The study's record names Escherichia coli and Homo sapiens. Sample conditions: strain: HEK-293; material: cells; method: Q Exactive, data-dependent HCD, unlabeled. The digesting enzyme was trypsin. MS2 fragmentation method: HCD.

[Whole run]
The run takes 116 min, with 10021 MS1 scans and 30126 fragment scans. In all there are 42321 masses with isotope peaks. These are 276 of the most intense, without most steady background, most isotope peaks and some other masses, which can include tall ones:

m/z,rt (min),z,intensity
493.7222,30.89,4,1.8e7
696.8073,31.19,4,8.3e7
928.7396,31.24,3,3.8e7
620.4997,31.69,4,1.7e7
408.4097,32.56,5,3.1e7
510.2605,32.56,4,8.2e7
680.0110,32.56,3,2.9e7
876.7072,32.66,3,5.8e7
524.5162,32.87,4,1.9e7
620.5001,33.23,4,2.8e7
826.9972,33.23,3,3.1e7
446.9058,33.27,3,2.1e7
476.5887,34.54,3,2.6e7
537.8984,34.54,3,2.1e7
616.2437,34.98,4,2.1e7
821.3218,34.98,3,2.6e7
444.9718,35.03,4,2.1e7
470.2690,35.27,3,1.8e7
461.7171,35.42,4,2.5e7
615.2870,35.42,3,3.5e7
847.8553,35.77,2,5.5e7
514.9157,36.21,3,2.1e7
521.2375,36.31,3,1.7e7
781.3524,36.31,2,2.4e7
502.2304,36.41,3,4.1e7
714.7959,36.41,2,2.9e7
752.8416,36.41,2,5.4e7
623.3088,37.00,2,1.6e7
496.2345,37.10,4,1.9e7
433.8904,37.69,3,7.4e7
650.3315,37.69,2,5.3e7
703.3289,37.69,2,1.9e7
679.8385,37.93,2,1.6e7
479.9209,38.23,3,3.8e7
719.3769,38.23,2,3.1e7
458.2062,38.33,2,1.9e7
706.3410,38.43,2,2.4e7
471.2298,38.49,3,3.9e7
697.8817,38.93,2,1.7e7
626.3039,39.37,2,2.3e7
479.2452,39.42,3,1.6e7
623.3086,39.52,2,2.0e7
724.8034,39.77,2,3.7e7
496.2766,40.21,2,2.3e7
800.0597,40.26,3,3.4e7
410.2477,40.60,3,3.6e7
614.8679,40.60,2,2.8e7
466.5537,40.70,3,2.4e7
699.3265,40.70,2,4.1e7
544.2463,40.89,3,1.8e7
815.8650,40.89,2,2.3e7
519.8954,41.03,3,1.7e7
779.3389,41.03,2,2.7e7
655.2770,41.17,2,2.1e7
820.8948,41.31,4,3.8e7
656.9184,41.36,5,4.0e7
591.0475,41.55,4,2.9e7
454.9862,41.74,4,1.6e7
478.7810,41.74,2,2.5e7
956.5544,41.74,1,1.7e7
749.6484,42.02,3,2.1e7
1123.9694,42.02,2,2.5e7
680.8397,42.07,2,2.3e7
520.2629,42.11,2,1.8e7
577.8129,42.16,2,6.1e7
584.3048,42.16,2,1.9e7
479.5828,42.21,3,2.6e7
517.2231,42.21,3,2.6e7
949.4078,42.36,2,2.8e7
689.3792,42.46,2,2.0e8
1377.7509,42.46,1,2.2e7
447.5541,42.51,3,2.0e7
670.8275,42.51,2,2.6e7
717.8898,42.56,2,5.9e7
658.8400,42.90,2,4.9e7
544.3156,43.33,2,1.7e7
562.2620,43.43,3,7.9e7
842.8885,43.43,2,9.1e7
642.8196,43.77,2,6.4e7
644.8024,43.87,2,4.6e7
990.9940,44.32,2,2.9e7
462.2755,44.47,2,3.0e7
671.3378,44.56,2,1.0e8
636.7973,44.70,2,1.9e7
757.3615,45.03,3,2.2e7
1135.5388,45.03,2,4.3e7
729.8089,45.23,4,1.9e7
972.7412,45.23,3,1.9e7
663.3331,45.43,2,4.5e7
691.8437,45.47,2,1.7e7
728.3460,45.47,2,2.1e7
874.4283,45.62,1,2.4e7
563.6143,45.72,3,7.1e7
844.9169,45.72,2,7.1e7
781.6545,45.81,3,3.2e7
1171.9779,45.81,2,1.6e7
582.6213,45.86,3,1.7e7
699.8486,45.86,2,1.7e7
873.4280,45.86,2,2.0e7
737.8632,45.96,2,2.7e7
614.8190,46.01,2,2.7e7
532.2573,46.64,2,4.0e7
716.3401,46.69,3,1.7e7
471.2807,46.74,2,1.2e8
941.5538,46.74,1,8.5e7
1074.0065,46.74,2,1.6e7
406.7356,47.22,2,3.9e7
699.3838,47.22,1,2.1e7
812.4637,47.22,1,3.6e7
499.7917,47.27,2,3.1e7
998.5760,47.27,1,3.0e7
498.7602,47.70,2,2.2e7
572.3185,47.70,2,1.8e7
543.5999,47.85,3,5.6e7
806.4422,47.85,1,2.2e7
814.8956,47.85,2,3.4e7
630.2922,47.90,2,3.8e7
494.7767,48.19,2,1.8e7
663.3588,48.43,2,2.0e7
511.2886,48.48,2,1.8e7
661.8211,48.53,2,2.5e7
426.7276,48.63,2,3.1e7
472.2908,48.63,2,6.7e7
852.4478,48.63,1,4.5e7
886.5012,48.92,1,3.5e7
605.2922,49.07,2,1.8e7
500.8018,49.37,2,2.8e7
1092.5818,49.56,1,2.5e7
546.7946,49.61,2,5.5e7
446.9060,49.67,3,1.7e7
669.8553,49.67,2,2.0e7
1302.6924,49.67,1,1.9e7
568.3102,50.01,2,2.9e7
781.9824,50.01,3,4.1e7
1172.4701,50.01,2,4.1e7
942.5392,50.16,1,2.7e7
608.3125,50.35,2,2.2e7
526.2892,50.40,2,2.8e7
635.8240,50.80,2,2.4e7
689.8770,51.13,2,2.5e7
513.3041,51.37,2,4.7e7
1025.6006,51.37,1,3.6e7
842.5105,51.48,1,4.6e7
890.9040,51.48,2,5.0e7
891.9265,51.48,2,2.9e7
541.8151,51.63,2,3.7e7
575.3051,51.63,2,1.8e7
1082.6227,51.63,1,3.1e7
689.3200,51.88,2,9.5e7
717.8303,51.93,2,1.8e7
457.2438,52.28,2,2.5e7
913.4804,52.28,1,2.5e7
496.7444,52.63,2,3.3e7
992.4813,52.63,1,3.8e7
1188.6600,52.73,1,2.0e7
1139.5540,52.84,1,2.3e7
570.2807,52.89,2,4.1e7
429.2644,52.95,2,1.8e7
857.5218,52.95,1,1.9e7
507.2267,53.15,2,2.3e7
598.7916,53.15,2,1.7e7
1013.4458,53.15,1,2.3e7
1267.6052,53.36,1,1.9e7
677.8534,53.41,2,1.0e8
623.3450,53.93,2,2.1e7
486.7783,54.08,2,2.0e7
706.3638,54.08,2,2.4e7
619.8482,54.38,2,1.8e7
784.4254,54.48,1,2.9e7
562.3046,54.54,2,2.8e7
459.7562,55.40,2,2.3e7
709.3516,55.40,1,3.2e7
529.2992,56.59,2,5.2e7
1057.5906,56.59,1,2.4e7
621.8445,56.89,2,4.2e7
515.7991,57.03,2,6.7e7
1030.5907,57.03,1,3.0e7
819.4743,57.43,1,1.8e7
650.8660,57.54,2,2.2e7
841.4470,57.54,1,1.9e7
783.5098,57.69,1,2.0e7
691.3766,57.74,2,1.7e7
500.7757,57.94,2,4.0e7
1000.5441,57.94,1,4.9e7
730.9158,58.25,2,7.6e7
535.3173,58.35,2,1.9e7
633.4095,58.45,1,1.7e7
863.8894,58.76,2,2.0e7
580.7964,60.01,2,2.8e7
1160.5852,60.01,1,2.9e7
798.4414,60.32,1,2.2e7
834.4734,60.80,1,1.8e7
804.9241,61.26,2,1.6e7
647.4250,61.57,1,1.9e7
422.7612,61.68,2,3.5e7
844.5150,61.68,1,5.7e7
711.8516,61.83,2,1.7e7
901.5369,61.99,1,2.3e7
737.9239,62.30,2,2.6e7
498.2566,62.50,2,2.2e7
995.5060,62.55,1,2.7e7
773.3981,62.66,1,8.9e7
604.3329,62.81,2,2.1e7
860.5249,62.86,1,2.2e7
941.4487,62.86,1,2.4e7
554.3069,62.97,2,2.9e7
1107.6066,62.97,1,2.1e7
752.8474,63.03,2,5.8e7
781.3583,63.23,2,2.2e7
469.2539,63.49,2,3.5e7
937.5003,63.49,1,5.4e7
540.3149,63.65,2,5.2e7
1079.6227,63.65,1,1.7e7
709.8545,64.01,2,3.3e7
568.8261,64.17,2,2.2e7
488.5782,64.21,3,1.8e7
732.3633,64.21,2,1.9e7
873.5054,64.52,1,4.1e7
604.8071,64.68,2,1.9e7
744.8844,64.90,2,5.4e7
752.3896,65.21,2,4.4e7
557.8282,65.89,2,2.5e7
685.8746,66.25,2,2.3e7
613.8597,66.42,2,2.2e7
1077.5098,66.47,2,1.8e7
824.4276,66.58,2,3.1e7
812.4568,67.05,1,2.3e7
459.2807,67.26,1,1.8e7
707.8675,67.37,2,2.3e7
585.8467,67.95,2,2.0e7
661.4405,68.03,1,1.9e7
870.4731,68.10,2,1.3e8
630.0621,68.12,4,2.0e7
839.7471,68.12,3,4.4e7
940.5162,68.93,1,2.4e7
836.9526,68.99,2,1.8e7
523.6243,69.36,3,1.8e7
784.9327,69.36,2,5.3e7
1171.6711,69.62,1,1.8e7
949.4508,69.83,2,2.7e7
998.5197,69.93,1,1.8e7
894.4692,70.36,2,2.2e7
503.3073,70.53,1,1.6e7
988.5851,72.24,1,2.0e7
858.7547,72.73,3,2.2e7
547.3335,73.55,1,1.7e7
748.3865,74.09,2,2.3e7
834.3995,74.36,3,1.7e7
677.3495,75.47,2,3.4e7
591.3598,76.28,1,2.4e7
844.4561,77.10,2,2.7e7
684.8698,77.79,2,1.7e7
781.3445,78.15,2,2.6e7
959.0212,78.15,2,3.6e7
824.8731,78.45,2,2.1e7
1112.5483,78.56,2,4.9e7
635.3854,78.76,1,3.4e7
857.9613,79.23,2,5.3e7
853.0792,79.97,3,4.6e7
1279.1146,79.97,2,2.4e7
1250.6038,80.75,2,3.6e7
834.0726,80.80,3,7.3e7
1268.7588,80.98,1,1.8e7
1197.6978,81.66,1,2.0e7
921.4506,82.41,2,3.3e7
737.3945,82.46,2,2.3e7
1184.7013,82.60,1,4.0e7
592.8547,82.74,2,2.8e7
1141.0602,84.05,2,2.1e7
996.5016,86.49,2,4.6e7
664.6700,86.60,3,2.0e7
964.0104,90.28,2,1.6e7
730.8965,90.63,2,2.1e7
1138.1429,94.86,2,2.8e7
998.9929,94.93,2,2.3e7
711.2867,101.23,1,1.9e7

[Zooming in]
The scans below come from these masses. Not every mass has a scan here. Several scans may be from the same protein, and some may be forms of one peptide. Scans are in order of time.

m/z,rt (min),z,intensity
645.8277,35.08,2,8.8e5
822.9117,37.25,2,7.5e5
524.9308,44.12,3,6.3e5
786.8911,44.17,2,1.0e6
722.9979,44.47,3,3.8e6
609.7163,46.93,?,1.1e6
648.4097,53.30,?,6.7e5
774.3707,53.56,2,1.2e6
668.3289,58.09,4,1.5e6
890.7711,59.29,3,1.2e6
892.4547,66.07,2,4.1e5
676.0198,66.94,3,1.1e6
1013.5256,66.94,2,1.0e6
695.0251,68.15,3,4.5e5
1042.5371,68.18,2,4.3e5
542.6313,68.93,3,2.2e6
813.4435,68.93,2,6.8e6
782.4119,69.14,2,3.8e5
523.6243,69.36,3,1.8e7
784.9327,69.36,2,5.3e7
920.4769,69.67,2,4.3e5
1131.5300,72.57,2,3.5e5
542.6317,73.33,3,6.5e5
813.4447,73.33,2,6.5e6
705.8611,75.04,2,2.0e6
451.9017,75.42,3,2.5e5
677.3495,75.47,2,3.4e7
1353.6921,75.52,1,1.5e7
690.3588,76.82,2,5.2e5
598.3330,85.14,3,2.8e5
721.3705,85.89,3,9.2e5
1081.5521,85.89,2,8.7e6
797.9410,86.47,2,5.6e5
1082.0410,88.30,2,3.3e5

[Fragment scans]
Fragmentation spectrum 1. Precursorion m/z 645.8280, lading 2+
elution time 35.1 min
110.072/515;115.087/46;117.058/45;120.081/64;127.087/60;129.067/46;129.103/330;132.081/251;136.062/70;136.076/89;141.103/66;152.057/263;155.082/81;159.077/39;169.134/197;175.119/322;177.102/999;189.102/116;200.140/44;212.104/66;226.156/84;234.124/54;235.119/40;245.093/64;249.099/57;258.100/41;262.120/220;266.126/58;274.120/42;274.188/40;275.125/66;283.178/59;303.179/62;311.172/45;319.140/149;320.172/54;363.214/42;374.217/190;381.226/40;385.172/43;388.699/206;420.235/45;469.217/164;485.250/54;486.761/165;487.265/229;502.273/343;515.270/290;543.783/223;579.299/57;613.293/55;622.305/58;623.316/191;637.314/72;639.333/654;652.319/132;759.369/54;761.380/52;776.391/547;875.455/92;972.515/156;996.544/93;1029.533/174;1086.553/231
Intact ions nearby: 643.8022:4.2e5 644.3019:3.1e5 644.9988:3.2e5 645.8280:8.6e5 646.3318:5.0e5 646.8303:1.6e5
Assignment: (+57.02)-FGGPVHHQAQR
Certainty: highly likely
Source protein: ELAV-like protein 1 (ELAVL1, Q15717, Homo sapiens)
Peak assignments: 110.07 imm. H; 120.08 imm. F; 127.09 internal GP-CO; 155.08 internal GP; 175.12 y1; 177.10 a1; 212.10 internal GGP; 234.12 a2; 262.12 b2; 266.13 internal HQ; 275.13 internal HH; 303.18 y2; 311.17 internal GGPV; 319.14 b3; 320.17 y5^2; 374.22 y3; 388.70 y6^2; 485.25 y4-NH3; 486.76 y8^2; 487.27 a5; 502.27 y4; 515.27 b5; 543.78 y10^2; 622.31 y5-NH3; 637.31 precursor-NH3^2; 639.33 y5; 652.32 b6; 759.37 y6-NH3; 776.39 y6; 875.46 y7; 972.52 y8; 1029.53 y9; 1086.55 y10

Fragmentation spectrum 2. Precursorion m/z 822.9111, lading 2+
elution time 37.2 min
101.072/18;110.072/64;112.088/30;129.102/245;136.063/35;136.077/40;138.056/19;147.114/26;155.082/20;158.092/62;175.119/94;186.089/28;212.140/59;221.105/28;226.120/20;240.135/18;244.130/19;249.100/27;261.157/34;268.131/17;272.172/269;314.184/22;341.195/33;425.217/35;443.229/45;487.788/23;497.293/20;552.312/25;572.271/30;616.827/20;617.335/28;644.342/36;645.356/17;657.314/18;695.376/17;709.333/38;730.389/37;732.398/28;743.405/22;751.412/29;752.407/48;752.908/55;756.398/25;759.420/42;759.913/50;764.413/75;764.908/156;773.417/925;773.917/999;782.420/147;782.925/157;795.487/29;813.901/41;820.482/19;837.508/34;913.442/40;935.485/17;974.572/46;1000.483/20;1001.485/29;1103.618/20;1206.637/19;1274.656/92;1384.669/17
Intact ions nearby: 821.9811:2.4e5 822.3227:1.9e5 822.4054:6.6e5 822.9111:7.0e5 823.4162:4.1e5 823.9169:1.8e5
Assignment: (+57.02)-LRESTPGDSPSTVNK
Certainty: less likely
Also possible: LRE(+57.02)STPGDSPSTVNK [less likely]
Source protein: Ubiquitin-associated protein 2 (UBAP2, Q5T6F2, Homo sapiens), if the peptide is right
Peak assignments (best match): 112.09 imm. R-NH3; 129.10 y1-H2O; 147.11 y1; 244.13 y2-NH3; 261.16 y2; 644.34 b5; 645.36 y6; 732.40 y7; 813.90 precursor-H2O^2; 913.44 b8; 1000.48 b9; 1001.49 y10; 1384.67 b13

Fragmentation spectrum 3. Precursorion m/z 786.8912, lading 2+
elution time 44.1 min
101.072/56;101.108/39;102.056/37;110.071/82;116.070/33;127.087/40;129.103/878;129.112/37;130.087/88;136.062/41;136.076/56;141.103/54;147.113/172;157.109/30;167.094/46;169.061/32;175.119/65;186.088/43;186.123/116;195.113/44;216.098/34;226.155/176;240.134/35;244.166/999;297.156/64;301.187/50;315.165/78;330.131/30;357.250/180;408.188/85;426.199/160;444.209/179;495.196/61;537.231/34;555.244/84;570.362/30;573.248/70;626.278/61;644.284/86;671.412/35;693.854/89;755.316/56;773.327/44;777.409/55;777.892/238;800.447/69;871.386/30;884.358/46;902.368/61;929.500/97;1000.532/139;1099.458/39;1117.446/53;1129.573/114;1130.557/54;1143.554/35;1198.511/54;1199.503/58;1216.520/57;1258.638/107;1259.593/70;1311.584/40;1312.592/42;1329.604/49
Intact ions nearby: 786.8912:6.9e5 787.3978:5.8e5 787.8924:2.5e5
Assignment: EGKEEAEETNVLPK
Certainty: almost certain
Source protein: Protein RRP5 homolog (PDCD11, Q14690, Homo sapiens)
Peak assignments: 101.11 imm. K; 102.06 a1; 129.10 y1-H2O; 130.09 y1-NH3; 147.11 y1; 169.06 b2-H2O; 186.12 internal GK; 216.10 internal TN; 226.16 y2-H2O; 244.17 y2; 297.16 b3-H2O; 315.17 b3; 330.13 internal EEA; 357.25 y3; 426.20 b4-H2O; 444.21 b4; 555.24 b5-H2O; 570.36 y5; 573.25 b5; 626.28 b6-H2O; 644.28 b6; 671.41 y6; 693.85 y12^2; 755.32 b7-H2O; 773.33 b7; 777.89 precursor-H2O^2; 800.45 y7; 884.36 b8-H2O; 902.37 b8; 929.50 y8; 1000.53 y9; 1099.46 b10-H2O; 1117.45 b10; 1129.57 y10; 1198.51 b11-H2O; 1199.50 b11-NH3; 1216.52 b11; 1258.64 y11; 1311.58 b12-H2O; 1312.59 b12-NH3; 1329.60 b12

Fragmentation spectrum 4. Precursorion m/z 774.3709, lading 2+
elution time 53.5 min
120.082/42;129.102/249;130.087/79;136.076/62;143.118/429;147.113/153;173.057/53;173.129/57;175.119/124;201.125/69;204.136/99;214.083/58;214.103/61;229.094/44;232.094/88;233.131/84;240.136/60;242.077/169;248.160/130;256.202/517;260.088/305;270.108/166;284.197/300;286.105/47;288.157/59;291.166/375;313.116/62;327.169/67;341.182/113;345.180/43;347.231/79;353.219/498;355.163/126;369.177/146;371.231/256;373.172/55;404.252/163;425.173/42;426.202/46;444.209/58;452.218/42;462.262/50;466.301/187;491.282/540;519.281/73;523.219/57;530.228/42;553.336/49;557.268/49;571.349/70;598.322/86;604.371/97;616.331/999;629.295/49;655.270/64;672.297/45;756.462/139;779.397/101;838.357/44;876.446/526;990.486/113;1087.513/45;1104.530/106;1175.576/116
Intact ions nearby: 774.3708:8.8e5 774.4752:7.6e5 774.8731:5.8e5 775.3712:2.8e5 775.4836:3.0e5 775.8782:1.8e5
Assignment: DGSLANNPYPGDVTK
Certainty: almost certain
Source protein: Ubiquitin-associated protein 2 (UBAP2, Q5T6F2, Homo sapiens)
Peak assignments: 129.10 y1-H2O; 130.09 y1-NH3; 136.08 imm. Y; 147.11 y1; 173.06 b2; 232.09 a3; 242.08 b3-H2O; 248.16 y2; 260.09 b3; 270.11 internal PGD; 345.18 a4; 347.23 y3; 355.16 b4-H2O; 369.18 internal PGDV; 373.17 b4; 426.20 b5-H2O; 444.21 b5; 462.26 y4; 519.28 y5; 530.23 internal PYPGD; 598.32 y6-H2O; 616.33 y6; 629.30 internal PYPGDV; 655.27 b7-NH3; 672.30 b7; 779.40 y7; 876.45 y8; 990.49 y9; 1087.51 y10-NH3; 1104.53 y10; 1175.58 y11

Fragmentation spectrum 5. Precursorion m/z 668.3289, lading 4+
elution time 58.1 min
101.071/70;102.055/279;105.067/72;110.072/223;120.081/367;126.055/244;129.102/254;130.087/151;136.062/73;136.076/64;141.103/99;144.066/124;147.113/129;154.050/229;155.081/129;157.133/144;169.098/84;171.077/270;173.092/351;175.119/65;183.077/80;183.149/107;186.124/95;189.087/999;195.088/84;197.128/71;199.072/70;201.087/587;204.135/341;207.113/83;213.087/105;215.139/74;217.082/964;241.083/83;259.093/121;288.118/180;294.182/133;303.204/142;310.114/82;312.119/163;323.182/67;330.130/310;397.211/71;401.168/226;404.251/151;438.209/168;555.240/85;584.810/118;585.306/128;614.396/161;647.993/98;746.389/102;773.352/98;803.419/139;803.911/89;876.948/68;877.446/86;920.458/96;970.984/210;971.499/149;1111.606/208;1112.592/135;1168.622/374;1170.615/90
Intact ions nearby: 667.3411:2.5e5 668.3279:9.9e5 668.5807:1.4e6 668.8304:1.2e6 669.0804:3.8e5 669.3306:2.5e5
Assignment: SEAEEAITSFNGHK(+58.01)PPGSSEPITVK
Certainty: less likely
Source protein: ELAV-like protein 1 (ELAVL1, Q15717, Homo sapiens), if the peptide is right
Peak assignments: 102.06 imm. E; 110.07 imm. H; 120.08 imm. F; 129.10 y1-H2O; 130.09 y1-NH3; 147.11 y1; 189.09 a2; 199.07 b2-H2O; 217.08 b2; 288.12 b3; 312.12 internal EAE-H2O; 330.13 internal EAE; 401.17 internal AEEA; 555.24 internal PPGSSE; 746.39 y14^2; 803.42 y15^2; 876.95 y16^2; 877.45 y16^2+i; 920.46 y17^2; 970.98 y18^2; 1111.61 y11

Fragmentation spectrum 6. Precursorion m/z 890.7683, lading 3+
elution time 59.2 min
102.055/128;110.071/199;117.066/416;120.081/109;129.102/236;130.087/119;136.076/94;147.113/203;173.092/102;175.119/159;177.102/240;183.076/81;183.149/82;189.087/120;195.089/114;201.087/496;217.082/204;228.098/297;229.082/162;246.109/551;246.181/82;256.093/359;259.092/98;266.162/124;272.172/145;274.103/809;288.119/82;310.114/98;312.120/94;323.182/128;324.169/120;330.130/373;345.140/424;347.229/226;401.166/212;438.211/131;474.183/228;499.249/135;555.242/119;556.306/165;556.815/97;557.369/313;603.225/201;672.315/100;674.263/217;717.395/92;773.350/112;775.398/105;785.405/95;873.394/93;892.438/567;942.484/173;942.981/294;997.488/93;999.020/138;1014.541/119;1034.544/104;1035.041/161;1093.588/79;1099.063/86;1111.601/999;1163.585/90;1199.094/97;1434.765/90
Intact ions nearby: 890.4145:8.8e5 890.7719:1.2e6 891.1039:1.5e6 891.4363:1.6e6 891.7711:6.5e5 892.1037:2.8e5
Assignment: SEAEEAITSFNGHK(+58.01)PPGSSEPITVK
Certainty: less likely
Source protein: ELAV-like protein 1 (ELAVL1, Q15717, Homo sapiens), if the peptide is right
Peak assignments: 102.06 imm. E; 110.07 imm. H; 120.08 imm. F; 129.10 y1-H2O; 130.09 y1-NH3; 147.11 y1; 189.09 a2; 217.08 b2; 246.18 y2; 288.12 b3; 312.12 internal EAE-H2O; 330.13 internal EAE; 347.23 y3; 401.17 internal AEEA; 555.24 internal PPGSSE; 556.31 y11^2; 557.37 y5; 1014.54 y10; 1093.59 y11-H2O; 1111.60 y11; 1434.77 y13

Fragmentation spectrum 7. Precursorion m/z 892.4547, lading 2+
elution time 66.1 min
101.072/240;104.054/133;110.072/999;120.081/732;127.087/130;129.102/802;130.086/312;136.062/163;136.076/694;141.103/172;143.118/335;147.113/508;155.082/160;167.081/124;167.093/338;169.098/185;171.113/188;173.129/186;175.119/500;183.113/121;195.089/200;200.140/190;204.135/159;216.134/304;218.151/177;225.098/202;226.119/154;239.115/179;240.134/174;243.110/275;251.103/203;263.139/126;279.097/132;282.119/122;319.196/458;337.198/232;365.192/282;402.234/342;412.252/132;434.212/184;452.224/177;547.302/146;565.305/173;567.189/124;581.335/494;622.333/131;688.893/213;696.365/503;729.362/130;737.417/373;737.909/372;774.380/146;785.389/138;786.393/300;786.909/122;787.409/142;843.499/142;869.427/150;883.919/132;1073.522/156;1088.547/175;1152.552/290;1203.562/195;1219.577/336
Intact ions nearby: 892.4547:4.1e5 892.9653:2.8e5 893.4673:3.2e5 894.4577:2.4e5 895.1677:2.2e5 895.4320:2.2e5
Assignment: VAGHSLGYGFVN(+0.98)YVTAK
Certainty: almost certain
Source protein: ELAV-like protein 1 (ELAVL1, Q15717, Homo sapiens)
Peak assignments: 110.07 imm. H; 120.08 imm. F; 129.10 y1-H2O; 130.09 y1-NH3; 136.08 imm. Y; 143.12 a2; 147.11 y1; 167.09 internal GH-CO; 171.11 b2; 195.09 internal GH; 200.14 a3; 218.15 y2; 225.10 internal HS; 251.10 internal N(+0.98)Y-CO; 263.14 internal YV; 279.10 internal N(+0.98)Y; 282.12 internal GHS; 319.20 y3; 337.20 a4; 365.19 b4; 434.21 b5-H2O; 452.22 b5; 547.30 b6-H2O; 565.31 b6; 581.34 y5; 622.33 b7; 696.37 y6; 785.39 b8; 1088.55 b11; 1203.56 b12; 1219.58 y11

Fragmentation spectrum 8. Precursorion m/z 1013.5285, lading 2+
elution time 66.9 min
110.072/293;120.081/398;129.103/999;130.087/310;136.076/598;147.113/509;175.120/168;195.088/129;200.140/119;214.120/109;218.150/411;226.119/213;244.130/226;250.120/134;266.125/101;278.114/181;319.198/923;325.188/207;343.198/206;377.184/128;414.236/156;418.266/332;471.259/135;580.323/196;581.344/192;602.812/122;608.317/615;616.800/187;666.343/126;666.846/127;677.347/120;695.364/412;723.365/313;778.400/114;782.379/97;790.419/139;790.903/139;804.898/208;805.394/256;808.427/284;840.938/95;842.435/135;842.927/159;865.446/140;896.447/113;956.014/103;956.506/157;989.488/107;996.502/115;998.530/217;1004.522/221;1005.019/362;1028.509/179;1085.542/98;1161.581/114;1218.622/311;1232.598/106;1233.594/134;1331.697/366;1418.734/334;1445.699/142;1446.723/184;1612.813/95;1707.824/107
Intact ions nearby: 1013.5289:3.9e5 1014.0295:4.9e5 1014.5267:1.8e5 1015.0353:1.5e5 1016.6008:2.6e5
Against scan 7, the neutral mass is about 242.15 Da heavier. The peaks in common include that scan's y1, y2 and y3. Shifted by that mass: scan 7's b12 to 1445.70 (b14 here).
Assignment: DKVAGHSLGYGFVNYVTAK
Certainty: almost certain
Source protein: ELAV-like protein 1 (ELAVL1, Q15717, Homo sapiens)
Peak assignments: 110.07 imm. H; 120.08 imm. F; 129.10 y1-H2O; 130.09 y1-NH3; 136.08 imm. Y; 147.11 y1; 195.09 internal GH; 200.14 y2-H2O; 214.12 internal VN; 218.15 y2; 226.12 b2-H2O; 244.13 b2; 250.12 internal NY-CO; 266.13 internal AGH; 278.11 internal NY; 319.20 y3; 325.19 b3-H2O; 343.20 b3; 377.18 internal VNY; 414.24 b4; 418.27 y4; 471.26 b5; 580.32 a6; 608.32 b6; 616.80 b12^2; 666.34 b13^2; 666.85 b13^2+i; 677.35 b7-H2O; 695.36 y6; 723.37 b14^2; 778.40 y14^2; 790.42 b8-H2O; 804.90 b15^2; 805.39 b15^2+i; 808.43 b8; 842.44 y16^2; 865.45 b9; 896.45 b17-NH3^2; 956.01 y18^2; 998.53 y9; 1004.52 precursor-H2O^2; 1005.02 precursor-NH3^2; 1028.51 b10; 1085.54 b11; 1161.58 y10; 1218.62 y11; 1232.60 b12; 1233.59 b12+i; 1331.70 b13; 1418.73 y13; 1445.70 b14; 1612.81 y15; 1707.82 b16

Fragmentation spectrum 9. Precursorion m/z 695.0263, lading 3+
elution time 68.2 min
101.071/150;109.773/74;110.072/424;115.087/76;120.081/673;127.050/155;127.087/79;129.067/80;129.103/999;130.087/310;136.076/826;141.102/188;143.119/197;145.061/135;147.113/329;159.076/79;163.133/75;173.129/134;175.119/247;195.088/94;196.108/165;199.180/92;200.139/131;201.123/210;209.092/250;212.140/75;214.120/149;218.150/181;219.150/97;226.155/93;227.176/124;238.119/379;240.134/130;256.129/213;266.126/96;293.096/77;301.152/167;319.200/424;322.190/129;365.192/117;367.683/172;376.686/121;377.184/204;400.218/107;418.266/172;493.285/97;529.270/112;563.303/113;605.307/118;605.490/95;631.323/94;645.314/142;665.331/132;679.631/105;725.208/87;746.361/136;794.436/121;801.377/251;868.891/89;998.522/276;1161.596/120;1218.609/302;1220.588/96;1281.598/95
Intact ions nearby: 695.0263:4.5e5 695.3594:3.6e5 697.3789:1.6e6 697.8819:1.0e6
Compared with scan 8, the neutral mass is about 57.01 Da heavier. Recurring here: scan 8's y1, y2, y3, y4, y9, y10 and y11. Moved by the same mass, divided by the ion's charge: that scan's b2 to 301.15, b3 to 400.22, b6 to 665.33, b12^2 to 645.31.
Assignment: (+57.02)-DKVAGHSLGYGFVNYVTAK
Certainty: about even
Also possible: DK(+57.02)VAGHSLGYGFVNYVTAK [less likely]
Source protein: ELAV-like protein 1 (ELAVL1, Q15717, Homo sapiens), if the peptide is right
Peak assignments (best match): 101.07 internal AG-CO; 110.07 imm. H; 120.08 imm. F; 129.07 internal AG; 129.10 y1-H2O; 130.09 y1-NH3; 136.08 imm. Y; 145.06 a1; 147.11 y1; 195.09 internal GH; 200.14 y2-H2O; 201.12 y2-NH3; 214.12 internal VN; 218.15 y2; 256.13 b5-NH3^2; 266.13 internal AGH; 301.15 b2; 319.20 y3; 365.19 internal VAGH; 367.68 b7-H2O^2; 376.69 b7^2; 377.18 internal VNY; 400.22 b3; 418.27 y4; 645.31 b12^2; 665.33 b6; 794.44 y7; 998.52 y9; 1161.60 y10; 1218.61 y11

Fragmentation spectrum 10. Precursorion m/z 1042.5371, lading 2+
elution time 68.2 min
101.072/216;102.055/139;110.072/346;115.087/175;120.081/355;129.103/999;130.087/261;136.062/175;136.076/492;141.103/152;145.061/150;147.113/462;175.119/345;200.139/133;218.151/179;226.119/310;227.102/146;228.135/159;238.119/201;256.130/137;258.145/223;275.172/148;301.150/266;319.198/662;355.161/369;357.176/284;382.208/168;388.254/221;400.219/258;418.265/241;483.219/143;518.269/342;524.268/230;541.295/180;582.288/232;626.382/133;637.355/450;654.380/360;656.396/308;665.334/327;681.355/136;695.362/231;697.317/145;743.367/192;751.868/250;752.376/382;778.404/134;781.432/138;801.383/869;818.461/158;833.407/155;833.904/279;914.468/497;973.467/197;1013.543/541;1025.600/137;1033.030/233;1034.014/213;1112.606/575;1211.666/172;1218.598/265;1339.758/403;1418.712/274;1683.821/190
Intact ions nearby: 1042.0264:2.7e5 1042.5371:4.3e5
Assignment: DK(+58.01)VAGHSLGYGFVNYVTAK
Certainty: about even
Source protein: ELAV-like protein 1 (ELAVL1, Q15717, Homo sapiens), if the peptide is right
Peak assignments: 110.07 imm. H; 120.08 imm. F; 129.10 y1-H2O; 130.09 y1-NH3; 136.08 imm. Y; 147.11 y1; 200.14 y2-H2O; 218.15 y2; 228.14 internal VAG; 258.15 internal SLG; 319.20 y3; 418.27 y4; 695.36 y6; 743.37 b14-H2O^2; 752.38 b14^2; 778.40 y14^2; 833.41 y16-H2O^2; 833.90 b15^2; 1034.01 precursor-NH3^2; 1218.60 y11; 1418.71 y13; 1683.82 y16

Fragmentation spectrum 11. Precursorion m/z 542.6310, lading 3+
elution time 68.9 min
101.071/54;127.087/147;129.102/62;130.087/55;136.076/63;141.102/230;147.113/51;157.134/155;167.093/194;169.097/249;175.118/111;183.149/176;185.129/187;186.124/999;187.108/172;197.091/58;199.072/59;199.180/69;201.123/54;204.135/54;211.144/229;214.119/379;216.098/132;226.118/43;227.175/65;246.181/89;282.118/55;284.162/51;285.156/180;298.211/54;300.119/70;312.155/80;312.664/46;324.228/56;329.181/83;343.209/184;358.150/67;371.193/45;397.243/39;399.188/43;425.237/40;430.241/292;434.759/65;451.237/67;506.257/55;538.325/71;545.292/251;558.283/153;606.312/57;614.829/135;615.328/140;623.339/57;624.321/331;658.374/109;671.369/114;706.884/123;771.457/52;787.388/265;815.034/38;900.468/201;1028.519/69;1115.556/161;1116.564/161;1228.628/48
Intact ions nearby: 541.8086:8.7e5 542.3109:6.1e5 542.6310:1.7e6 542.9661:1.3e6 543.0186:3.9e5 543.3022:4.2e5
Assignment: NVALLSQLYH(+57.02)SPAR
Certainty: highly likely
Source protein: ELAV-like protein 1 (ELAVL1, Q15717, Homo sapiens)
Peak assignments: 101.07 imm. Q; 136.08 imm. Y; 141.10 internal PA-CO; 157.13 internal AL-CO; 169.10 internal PA; 175.12 y1; 185.13 internal AL; 186.12 a2; 197.09 b2-NH3; 199.18 internal LL-CO; 201.12 internal LS; 214.12 b2; 216.10 internal SQ; 227.18 internal LL; 282.12 internal H(+57.02)S; 285.16 b3; 298.21 internal ALL; 312.66 y5^2; 329.18 internal LSQ; 343.21 y3; 358.15 internal YH(+57.02); 430.24 y4; 506.26 y8-NH3^2; 558.28 y9^2; 606.31 y5-H2O; 614.83 y10^2; 615.33 y10^2+i; 624.32 y5; 671.37 y11^2; 706.88 y12^2; 787.39 y6; 900.47 y7; 1028.52 y8; 1115.56 y9; 1116.56 y9+i; 1228.63 y10

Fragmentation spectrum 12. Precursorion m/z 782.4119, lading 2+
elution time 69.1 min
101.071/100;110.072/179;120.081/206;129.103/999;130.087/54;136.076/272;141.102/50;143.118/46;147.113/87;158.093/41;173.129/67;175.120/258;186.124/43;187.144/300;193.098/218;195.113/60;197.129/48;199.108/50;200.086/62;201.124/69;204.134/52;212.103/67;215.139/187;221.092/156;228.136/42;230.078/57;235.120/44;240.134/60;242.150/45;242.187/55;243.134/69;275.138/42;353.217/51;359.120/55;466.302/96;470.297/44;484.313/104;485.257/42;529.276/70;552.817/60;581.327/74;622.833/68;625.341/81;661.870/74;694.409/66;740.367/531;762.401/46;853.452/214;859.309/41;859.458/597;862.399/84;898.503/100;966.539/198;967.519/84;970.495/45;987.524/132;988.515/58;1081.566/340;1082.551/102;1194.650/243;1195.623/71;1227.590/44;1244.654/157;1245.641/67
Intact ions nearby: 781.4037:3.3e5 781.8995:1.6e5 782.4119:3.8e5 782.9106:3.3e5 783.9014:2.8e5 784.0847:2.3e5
Assignment: GYVGSIQPHGVFFR
Certainty: almost certain
Source protein: Protein RRP5 homolog (PDCD11, Q14690, Homo sapiens)
Peak assignments: 101.07 imm. Q; 110.07 imm. H; 120.08 imm. F; 136.08 imm. Y; 158.09 y1-NH3; 175.12 y1; 193.10 a2; 221.09 b2; 622.83 y11^2; 625.34 y5; 762.40 y6; 859.46 y7; 970.50 y8-NH3; 987.52 y8; 1244.65 y11

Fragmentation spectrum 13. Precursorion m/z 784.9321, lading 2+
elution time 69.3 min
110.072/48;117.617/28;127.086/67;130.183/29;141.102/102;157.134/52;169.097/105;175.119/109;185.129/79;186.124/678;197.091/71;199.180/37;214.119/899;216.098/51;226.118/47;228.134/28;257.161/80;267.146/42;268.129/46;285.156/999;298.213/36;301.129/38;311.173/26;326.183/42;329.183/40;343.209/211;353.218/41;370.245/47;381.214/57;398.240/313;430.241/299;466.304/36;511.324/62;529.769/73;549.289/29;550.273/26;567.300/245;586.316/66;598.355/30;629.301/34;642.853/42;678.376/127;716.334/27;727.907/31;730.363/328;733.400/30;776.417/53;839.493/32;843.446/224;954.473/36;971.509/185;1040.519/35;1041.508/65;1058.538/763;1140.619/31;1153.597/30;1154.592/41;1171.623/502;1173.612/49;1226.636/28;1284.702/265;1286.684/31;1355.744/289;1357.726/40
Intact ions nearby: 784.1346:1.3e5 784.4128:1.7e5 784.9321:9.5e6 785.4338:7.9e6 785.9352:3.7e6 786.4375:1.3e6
Relative to scan 11, this peptide measures about 57.02 Da lighter. Recurring here: that scan's b2, b3, y1, y3 and y4. Shifted by that mass: that scan's y5 to 567.30, y6 to 730.36, y7 to 843.45, y8 to 971.51, y9 to 1058.54.
Assignment: NVALLSQLYHSPAR
Certainty: almost certain
Source protein: ELAV-like protein 1 (ELAVL1, Q15717, Homo sapiens)
Peak assignments: 110.07 imm. H; 141.10 internal PA-CO; 157.13 internal AL-CO; 169.10 internal PA; 175.12 y1; 185.13 internal AL; 186.12 a2; 197.09 b2-NH3; 214.12 b2; 216.10 internal SQ; 257.16 a3; 267.15 b3-H2O; 268.13 b3-NH3; 285.16 b3; 298.21 internal ALL; 301.13 internal YH; 311.17 internal LSQ-H2O; 326.18 y3-NH3; 329.18 internal LSQ; 343.21 y3; 370.25 a4; 381.21 b4-NH3; 398.24 b4; 430.24 y4; 511.32 b5; 529.77 y9^2; 549.29 y5-H2O; 550.27 y5-NH3; 567.30 y5; 586.32 y10^2; 598.36 b6; 642.85 y11^2; 678.38 y12^2; 727.91 y13^2; 730.36 y6; 776.42 precursor-NH3^2; 839.49 b8; 843.45 y7; 954.47 y8-NH3; 971.51 y8; 1040.52 y9-H2O; 1041.51 y9-NH3; 1058.54 y9; 1154.59 y10-NH3; 1171.62 y10; 1284.70 y11; 1355.74 y12

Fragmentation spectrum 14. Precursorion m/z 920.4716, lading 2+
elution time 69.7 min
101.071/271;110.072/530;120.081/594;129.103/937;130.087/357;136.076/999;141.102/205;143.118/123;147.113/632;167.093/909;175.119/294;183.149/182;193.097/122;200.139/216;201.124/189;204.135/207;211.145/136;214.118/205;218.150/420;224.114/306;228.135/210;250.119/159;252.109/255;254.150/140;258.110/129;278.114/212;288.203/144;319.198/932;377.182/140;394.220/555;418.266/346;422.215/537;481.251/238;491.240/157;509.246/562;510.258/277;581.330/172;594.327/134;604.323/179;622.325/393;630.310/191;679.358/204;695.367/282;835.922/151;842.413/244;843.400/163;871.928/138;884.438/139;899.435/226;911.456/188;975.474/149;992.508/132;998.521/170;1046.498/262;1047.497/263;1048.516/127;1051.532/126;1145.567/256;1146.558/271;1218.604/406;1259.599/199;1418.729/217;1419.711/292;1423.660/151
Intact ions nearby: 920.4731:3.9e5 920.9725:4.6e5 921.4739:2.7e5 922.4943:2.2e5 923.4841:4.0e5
Assignment: (+57.02)-VAGHSLGYGFVNYVTAK
Certainty: about even
Also possible: VAGH(+57.02)SLGYGFVNYVTAK [less likely]
Source protein: ELAV-like protein 1 (ELAVL1, Q15717, Homo sapiens), if the peptide is right
Peak assignments (best match): 110.07 imm. H; 120.08 imm. F; 129.10 a1; 130.09 y1-NH3; 136.08 imm. Y; 147.11 y1; 200.14 a2; 201.12 y2-NH3; 214.12 internal VN; 218.15 y2; 228.14 b2; 250.12 internal NY-CO; 278.11 internal NY; 319.20 y3; 377.18 internal VNY; 394.22 a4; 418.27 y4; 422.22 b4; 481.25 a5; 491.24 b5-H2O; 509.25 b5; 581.33 y5; 604.32 b6-H2O; 622.33 b6; 630.31 b12^2; 679.36 b7; 695.37 y6; 842.41 b8; 899.44 b9; 911.46 precursor-H2O^2; 998.52 y9; 1046.50 b10; 1047.50 b10+i; 1145.57 b11; 1218.60 y11; 1259.60 b12; 1418.73 y13

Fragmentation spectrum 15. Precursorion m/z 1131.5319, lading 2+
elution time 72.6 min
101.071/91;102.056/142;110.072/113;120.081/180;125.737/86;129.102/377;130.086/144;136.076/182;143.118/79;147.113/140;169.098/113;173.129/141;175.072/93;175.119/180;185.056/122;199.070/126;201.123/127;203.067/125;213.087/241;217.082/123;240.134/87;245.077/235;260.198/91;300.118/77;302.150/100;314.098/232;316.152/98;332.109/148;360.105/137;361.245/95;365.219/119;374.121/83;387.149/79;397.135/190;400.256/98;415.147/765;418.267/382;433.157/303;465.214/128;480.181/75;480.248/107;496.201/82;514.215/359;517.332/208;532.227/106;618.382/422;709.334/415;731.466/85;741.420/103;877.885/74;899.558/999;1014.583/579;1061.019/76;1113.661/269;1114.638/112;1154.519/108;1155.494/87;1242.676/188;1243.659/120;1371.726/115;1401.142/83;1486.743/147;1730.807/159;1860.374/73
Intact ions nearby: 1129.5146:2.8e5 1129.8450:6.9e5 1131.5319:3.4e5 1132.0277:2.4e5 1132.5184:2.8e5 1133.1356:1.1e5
Assignment: DSETVDEDEEVDPALTVGTIK
Certainty: almost certain
Source protein: Protein RRP5 homolog (PDCD11, Q14690, Homo sapiens)
Peak assignments: 102.06 imm. E; 129.10 y1-H2O; 130.09 y1-NH3; 147.11 y1; 169.10 internal PA; 173.13 internal TV-CO; 175.07 a2; 185.06 b2-H2O; 199.07 internal SE-H2O; 201.12 internal TV; 203.07 b2; 213.09 internal DP; 217.08 internal SE; 245.08 internal DE; 260.20 y2; 314.10 b3-H2O; 316.15 internal TVD; 332.11 b3; 360.11 internal DED; 361.25 y3; 374.12 internal EDE; 400.26 y4-H2O; 415.15 b4-H2O; 418.27 y4; 433.16 b4; 514.22 b5-H2O; 517.33 y5; 532.23 b5; 618.38 y6; 731.47 y7; 899.56 y9; 1014.58 y10; 1113.66 y11; 1371.73 y13

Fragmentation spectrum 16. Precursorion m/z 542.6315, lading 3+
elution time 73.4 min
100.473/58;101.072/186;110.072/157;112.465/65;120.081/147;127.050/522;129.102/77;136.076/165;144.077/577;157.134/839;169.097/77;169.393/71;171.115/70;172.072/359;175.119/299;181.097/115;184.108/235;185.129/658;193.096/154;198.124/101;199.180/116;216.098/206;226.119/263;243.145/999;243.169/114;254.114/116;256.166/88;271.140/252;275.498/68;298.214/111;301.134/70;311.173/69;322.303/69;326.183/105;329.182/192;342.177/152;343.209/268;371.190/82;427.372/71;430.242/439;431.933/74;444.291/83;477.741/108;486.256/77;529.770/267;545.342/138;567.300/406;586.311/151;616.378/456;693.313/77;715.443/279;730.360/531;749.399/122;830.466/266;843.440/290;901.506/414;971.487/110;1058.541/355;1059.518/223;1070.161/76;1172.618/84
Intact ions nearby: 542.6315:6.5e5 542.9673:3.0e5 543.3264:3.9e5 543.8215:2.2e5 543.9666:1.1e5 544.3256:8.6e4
The same precursor as scan 11, but 5 min later. A modification may sit on another residue here, which would move the fragments between the two sites. The peaks in common include that scan's y1, y3 and y4.
Assignment: (+57.02)-NVALLSQLYHSPAR
Certainty: highly likely
Source protein: ELAV-like protein 1 (ELAVL1, Q15717, Homo sapiens)
Peak assignments: 101.07 imm. Q; 110.07 imm. H; 136.08 imm. Y; 144.08 a1; 157.13 internal AL-CO; 169.10 internal PA; 172.07 b1; 175.12 y1; 185.13 internal AL; 216.10 internal SQ; 243.15 a2; 254.11 b2-NH3; 271.14 b2; 298.21 internal ALL; 311.17 internal LSQ-H2O; 326.18 y3-NH3; 329.18 internal LSQ; 342.18 b3; 343.21 y3; 430.24 y4; 477.74 y8-NH3^2; 486.26 y8^2; 529.77 y9^2; 567.30 y5; 586.31 y10^2; 730.36 y6; 843.44 y7; 1058.54 y9

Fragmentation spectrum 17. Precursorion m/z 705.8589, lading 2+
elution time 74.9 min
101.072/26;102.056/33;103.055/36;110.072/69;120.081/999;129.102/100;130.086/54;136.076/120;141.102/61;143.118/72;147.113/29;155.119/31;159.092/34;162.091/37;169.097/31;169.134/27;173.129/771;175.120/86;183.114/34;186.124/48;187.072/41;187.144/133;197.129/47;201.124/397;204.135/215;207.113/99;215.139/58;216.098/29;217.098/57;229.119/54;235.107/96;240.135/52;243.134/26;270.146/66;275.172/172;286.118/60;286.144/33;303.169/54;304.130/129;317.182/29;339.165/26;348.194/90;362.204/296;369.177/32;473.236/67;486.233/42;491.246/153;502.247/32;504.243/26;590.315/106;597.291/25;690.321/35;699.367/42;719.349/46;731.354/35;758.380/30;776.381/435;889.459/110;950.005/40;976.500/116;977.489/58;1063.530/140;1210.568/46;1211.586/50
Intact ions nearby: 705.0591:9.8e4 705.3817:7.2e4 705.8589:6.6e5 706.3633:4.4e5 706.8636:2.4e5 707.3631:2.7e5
Assignment: unidentified

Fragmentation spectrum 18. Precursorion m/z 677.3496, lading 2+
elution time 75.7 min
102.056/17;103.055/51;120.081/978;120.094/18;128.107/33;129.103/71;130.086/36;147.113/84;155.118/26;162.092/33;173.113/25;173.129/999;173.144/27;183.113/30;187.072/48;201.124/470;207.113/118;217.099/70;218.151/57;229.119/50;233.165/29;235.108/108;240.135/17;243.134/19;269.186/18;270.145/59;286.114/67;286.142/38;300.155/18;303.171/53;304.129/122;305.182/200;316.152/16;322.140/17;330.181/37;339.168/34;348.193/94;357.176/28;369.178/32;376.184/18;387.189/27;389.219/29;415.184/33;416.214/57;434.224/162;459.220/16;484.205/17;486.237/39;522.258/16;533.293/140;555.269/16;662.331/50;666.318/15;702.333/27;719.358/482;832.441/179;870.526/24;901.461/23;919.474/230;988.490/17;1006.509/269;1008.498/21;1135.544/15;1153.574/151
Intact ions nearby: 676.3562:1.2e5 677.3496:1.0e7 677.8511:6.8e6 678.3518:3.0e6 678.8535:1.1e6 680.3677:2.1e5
Assignment: SLFSSIGEVESAK
Certainty: almost certain
Source protein: ELAV-like protein 1 (ELAVL1, Q15717, Homo sapiens)
Peak assignments: 102.06 imm. E; 120.08 imm. F; 129.10 y1-H2O; 130.09 y1-NH3; 147.11 y1; 173.13 a2; 183.11 b2-H2O; 187.07 internal GE; 201.12 b2; 207.11 internal FS-CO; 217.10 internal FS-H2O; 218.15 y2; 229.12 internal EV; 235.11 internal FS; 286.14 internal GEV; 300.16 internal IGE; 304.13 internal FSS-H2O; 305.18 y3; 316.15 internal VES; 322.14 internal FSS; 330.18 b3-H2O; 348.19 b3; 387.19 internal SIGE; 415.18 internal GEVE; 416.21 y4-H2O; 434.22 y4; 522.26 b5; 533.29 y5; 662.33 y6; 702.33 y7-NH3; 719.36 y7; 832.44 y8; 901.46 y9-H2O; 919.47 y9; 988.49 y10-H2O; 1006.51 y10; 1153.57 y11

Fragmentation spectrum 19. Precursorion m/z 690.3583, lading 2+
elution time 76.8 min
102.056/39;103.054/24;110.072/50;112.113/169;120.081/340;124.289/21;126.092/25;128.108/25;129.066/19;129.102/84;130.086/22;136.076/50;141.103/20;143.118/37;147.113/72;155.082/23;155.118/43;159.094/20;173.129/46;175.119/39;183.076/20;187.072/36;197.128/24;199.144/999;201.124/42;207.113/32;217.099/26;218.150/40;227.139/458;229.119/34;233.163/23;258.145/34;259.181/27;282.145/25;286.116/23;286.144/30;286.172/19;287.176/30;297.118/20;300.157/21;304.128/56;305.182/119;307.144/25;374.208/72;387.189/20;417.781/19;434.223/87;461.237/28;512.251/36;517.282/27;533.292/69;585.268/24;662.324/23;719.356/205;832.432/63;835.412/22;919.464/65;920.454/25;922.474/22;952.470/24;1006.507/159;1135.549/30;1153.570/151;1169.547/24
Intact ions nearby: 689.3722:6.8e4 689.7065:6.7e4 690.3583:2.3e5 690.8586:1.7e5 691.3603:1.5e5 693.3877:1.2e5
Against scan 18, this peptide measures about 26.02 Da heavier. Shared peaks include scan 18's y4, y5, y6, y7, y8, y9, y10 and y11. Shifted by that mass: that scan's b2 to 227.14, b3 to 374.21.
Assignment: (+26.02)-SLFSSIGEVESAK
Certainty: more likely than not
Source protein: ELAV-like protein 1 (ELAVL1, Q15717, Homo sapiens), if the peptide is right
Peak assignments: 102.06 imm. E; 120.08 imm. F; 129.10 y1-H2O; 130.09 y1-NH3; 147.11 y1; 187.07 internal GE; 199.14 a2; 201.12 y2-NH3; 218.15 y2; 227.14 b2; 229.12 internal EV; 258.15 internal SIG; 282.15 internal IGE-H2O; 287.18 y3-H2O; 300.16 internal IGE; 305.18 y3; 374.21 b3; 387.19 internal SIGE; 434.22 y4; 461.24 b4; 533.29 y5; 662.32 y6; 719.36 y7; 832.43 y8; 919.46 y9; 1006.51 y10; 1135.55 y11-H2O; 1153.57 y11

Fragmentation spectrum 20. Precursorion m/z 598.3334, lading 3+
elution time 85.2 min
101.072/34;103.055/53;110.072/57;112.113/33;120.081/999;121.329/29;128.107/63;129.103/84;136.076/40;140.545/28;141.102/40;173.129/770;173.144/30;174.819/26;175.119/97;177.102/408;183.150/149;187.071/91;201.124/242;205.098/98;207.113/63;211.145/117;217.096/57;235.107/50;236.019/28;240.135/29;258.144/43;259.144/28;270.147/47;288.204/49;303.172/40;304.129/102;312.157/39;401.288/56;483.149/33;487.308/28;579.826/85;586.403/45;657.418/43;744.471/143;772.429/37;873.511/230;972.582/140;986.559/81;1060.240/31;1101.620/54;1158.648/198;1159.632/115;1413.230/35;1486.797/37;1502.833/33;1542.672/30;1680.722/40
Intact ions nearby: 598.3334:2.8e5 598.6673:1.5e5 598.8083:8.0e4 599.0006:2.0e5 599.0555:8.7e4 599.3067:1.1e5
Relative to scan 18, this peptide measures about 439.29 Da heavier. Recurring here: scan 18's b2. Shifted by that mass: scan 18's y1 to 586.40 (y4 here), y3 to 744.47 (y6 here), y4 to 873.51 (y7 here), y5 to 972.58 (y8 here), y6 to 1101.62 (y9 here).
Assignment: SLFSSIGEVESAK(+57.02)LIR
Certainty: highly likely
Source protein: ELAV-like protein 1 (ELAVL1, Q15717, Homo sapiens)
Peak assignments: 120.08 imm. F; 173.13 a2; 175.12 y1; 187.07 internal GE; 201.12 b2; 207.11 internal FS-CO; 217.10 internal FS-H2O; 235.11 internal FS; 240.14 internal SIG-H2O; 258.14 internal SIG; 288.20 y2; 401.29 y3; 579.83 y10^2; 586.40 y4; 744.47 y6; 873.51 y7; 972.58 y8; 1101.62 y9; 1158.65 y10

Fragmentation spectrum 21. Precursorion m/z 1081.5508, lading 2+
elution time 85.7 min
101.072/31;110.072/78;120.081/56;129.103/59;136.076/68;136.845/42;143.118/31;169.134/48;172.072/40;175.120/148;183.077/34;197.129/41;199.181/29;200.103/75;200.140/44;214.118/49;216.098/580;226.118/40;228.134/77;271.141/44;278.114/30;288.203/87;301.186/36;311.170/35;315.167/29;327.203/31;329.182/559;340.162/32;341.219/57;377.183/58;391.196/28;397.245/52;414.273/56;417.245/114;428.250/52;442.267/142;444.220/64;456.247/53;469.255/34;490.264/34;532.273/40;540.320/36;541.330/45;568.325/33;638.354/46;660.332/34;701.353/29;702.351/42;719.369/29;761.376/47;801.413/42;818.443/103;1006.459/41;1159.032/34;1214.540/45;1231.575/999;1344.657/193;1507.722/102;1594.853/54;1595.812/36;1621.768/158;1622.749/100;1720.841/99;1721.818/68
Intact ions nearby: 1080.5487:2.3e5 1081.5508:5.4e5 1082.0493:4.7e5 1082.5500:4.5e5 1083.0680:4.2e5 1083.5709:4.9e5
Assignment: TNLIVNYLPQNMTQDELR
Certainty: almost certain
Source protein: ELAV-like protein 1 (ELAVL1, Q15717, Homo sapiens)
Peak assignments: 101.07 imm. Q; 136.08 imm. Y; 175.12 y1; 200.14 internal NL-CO; 214.12 internal VN; 216.10 b2; 226.12 internal PQ; 228.13 internal NL; 278.11 internal NY; 288.20 y2; 301.19 a3; 311.17 b3-H2O; 327.20 internal IVN; 329.18 b3; 340.16 internal PQN; 341.22 internal NLI; 377.18 internal VNY; 391.20 internal NYL; 414.27 a4; 417.25 y3; 442.27 b4; 490.26 internal IVNY; 532.27 y4; 541.33 b5; 638.35 b6-NH3; 660.33 y5; 761.38 y6; 801.41 b7-NH3; 818.44 b7; 1006.46 y8; 1214.54 y10-NH3; 1231.58 y10; 1344.66 y11; 1507.72 y12; 1621.77 y13; 1720.84 y14

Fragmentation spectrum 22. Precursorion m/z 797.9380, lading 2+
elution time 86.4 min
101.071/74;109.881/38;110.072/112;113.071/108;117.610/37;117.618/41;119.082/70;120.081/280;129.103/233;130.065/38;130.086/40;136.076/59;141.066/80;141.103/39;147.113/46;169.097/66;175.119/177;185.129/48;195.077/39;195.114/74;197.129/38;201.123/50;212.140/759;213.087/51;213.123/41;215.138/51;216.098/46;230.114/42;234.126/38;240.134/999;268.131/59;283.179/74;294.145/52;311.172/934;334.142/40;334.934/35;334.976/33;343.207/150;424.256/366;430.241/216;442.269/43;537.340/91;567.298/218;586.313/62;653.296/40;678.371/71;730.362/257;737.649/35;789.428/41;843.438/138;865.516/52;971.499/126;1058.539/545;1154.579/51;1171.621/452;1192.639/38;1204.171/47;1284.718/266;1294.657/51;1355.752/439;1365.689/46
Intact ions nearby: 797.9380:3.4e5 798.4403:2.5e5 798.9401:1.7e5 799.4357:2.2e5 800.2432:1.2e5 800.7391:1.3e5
Compared with scan 13, the neutral mass is about 26.01 Da heavier. The peaks in common include that scan's y7, y8, y9, y10, y10^2, y11, y12 and y12^2. Shifted by that mass: that scan's b2 to 240.13, b3 to 311.17, b4 to 424.26, b5 to 537.34, b8 to 865.52.
Assignment: (+26.02)-NVALLSQLYHSPAR
Certainty: highly likely
Source protein: ELAV-like protein 1 (ELAVL1, Q15717, Homo sapiens)
Peak assignments: 101.07 imm. Q; 110.07 imm. H; 113.07 a1; 136.08 imm. Y; 141.07 b1; 141.10 internal PA-CO; 169.10 internal PA; 175.12 y1; 185.13 internal AL; 201.12 internal LS; 212.14 a2; 216.10 internal SQ; 240.13 b2; 283.18 a3; 294.15 b3-NH3; 311.17 b3; 343.21 y3; 424.26 b4; 430.24 y4; 442.27 internal LLSQ; 537.34 b5; 567.30 y5; 586.31 y10^2; 678.37 y12^2; 730.36 y6; 789.43 precursor-NH3^2; 843.44 y7; 865.52 b8; 971.50 y8; 1058.54 y9; 1171.62 y10; 1284.72 y11; 1355.75 y12

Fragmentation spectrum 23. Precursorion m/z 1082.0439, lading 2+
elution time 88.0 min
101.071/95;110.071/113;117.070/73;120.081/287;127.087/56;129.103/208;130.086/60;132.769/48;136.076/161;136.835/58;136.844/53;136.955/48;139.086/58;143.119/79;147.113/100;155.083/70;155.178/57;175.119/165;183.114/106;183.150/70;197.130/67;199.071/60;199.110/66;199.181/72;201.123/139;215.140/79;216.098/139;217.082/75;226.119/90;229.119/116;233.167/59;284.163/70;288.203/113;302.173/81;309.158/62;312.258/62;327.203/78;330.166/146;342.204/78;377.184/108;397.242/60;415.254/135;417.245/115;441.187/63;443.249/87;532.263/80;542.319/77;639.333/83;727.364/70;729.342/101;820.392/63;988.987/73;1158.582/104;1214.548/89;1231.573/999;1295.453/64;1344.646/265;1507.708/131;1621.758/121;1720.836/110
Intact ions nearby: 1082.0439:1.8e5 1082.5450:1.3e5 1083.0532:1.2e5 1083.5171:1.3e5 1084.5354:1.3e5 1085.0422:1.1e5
Compared with scan 21, the neutral mass is about 0.99 Da heavier. Shared peaks include scan 21's y1, y2, y3, y10, y11, y12, y13 and y14. Moved by the same mass: scan 21's b2 to 217.08, b3 to 330.17, b4 to 443.25, b5 to 542.32.
Assignment: TN(+0.98)LIVNYLPQNMTQDELR
Certainty: highly likely
Source protein: ELAV-like protein 1 (ELAVL1, Q15717, Homo sapiens)
Peak assignments: 101.07 imm. Q; 136.08 imm. Y; 175.12 y1; 199.07 b2-H2O; 201.12 internal N(+0.98)L-CO; 217.08 b2; 226.12 internal PQ; 229.12 internal N(+0.98)L; 288.20 y2; 302.17 a3; 327.20 internal IVN; 330.17 b3; 342.20 internal N(+0.98)LI; 377.18 internal VNY; 415.25 a4; 417.25 y3; 443.25 b4; 542.32 b5; 639.33 b6-NH3; 1214.55 y10-NH3; 1231.57 y10; 1344.65 y11; 1507.71 y12; 1621.76 y13; 1720.84 y14

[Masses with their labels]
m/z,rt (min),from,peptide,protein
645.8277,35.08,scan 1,(+57.02)-FGGPVHHQAQR,ELAVL1
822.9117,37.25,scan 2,(+57.02)-LRESTPGDSPSTVNK (only a guess),"UBAP2, if the peptide is right"
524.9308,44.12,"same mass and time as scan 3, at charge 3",EGKEEAEETNVLPK,PDCD11
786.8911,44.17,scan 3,EGKEEAEETNVLPK,PDCD11
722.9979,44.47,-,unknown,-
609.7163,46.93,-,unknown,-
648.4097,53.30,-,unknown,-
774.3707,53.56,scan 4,DGSLANNPYPGDVTK,UBAP2
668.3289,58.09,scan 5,SEAEEAITSFNGHK(+58.01)PPGSSEPITVK (only a guess),"ELAVL1, if the peptide is right"
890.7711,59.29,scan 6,SEAEEAITSFNGHK(+58.01)PPGSSEPITVK (only a guess),"ELAVL1, if the peptide is right"
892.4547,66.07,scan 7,VAGHSLGYGFVN(+0.98)YVTAK,ELAVL1
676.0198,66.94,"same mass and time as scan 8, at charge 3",DKVAGHSLGYGFVNYVTAK,ELAVL1
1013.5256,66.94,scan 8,DKVAGHSLGYGFVNYVTAK,ELAVL1
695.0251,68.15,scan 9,(+57.02)-DKVAGHSLGYGFVNYVTAK (uncertain),"ELAVL1, if the peptide is right"
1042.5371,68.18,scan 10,DK(+58.01)VAGHSLGYGFVNYVTAK (only a guess),"ELAVL1, if the peptide is right"
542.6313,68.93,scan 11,NVALLSQLYH(+57.02)SPAR,ELAVL1
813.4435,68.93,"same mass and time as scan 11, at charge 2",NVALLSQLYH(+57.02)SPAR,ELAVL1
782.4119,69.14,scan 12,GYVGSIQPHGVFFR,PDCD11
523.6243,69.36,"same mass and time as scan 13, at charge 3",NVALLSQLYHSPAR,ELAVL1
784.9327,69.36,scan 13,NVALLSQLYHSPAR,ELAVL1
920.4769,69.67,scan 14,(+57.02)-VAGHSLGYGFVNYVTAK (only a guess),"ELAVL1, if the peptide is right"
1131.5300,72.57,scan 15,DSETVDEDEEVDPALTVGTIK,PDCD11
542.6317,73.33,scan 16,(+57.02)-NVALLSQLYHSPAR,ELAVL1
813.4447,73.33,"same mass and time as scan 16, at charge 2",(+57.02)-NVALLSQLYHSPAR,ELAVL1
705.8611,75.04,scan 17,unknown,-
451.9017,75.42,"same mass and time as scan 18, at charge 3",SLFSSIGEVESAK,ELAVL1
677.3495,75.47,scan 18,SLFSSIGEVESAK,ELAVL1
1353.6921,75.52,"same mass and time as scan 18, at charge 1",SLFSSIGEVESAK,ELAVL1
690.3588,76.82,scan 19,(+26.02)-SLFSSIGEVESAK (uncertain),"ELAVL1, if the peptide is right"
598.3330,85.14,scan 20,SLFSSIGEVESAK(+57.02)LIR,ELAVL1
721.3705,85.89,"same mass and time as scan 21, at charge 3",TNLIVNYLPQNMTQDELR,ELAVL1
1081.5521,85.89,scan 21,TNLIVNYLPQNMTQDELR,ELAVL1
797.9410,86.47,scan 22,(+26.02)-NVALLSQLYHSPAR,ELAVL1
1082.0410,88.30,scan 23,TN(+0.98)LIVNYLPQNMTQDELR,ELAVL1

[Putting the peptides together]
- Scans 1, 7, 8, 11, 13, 16, 18, 20, 21, 22 and 23: 7 peptides of ELAV-like protein 1 (ELAVL1, Q15717, Homo sapiens). These scans cover residues 20-72, 192-205 and 207-217 of its 326 residues. Scans 5, 6, 9, 10, 14 and 19 may belong here too.
- Scans 3, 12 and 15: 3 peptides of Protein RRP5 homolog (PDCD11, Q14690, Homo sapiens). These scans cover residues 1009-1029, 1329-1342 and 1506-1519 of its 1871 residues.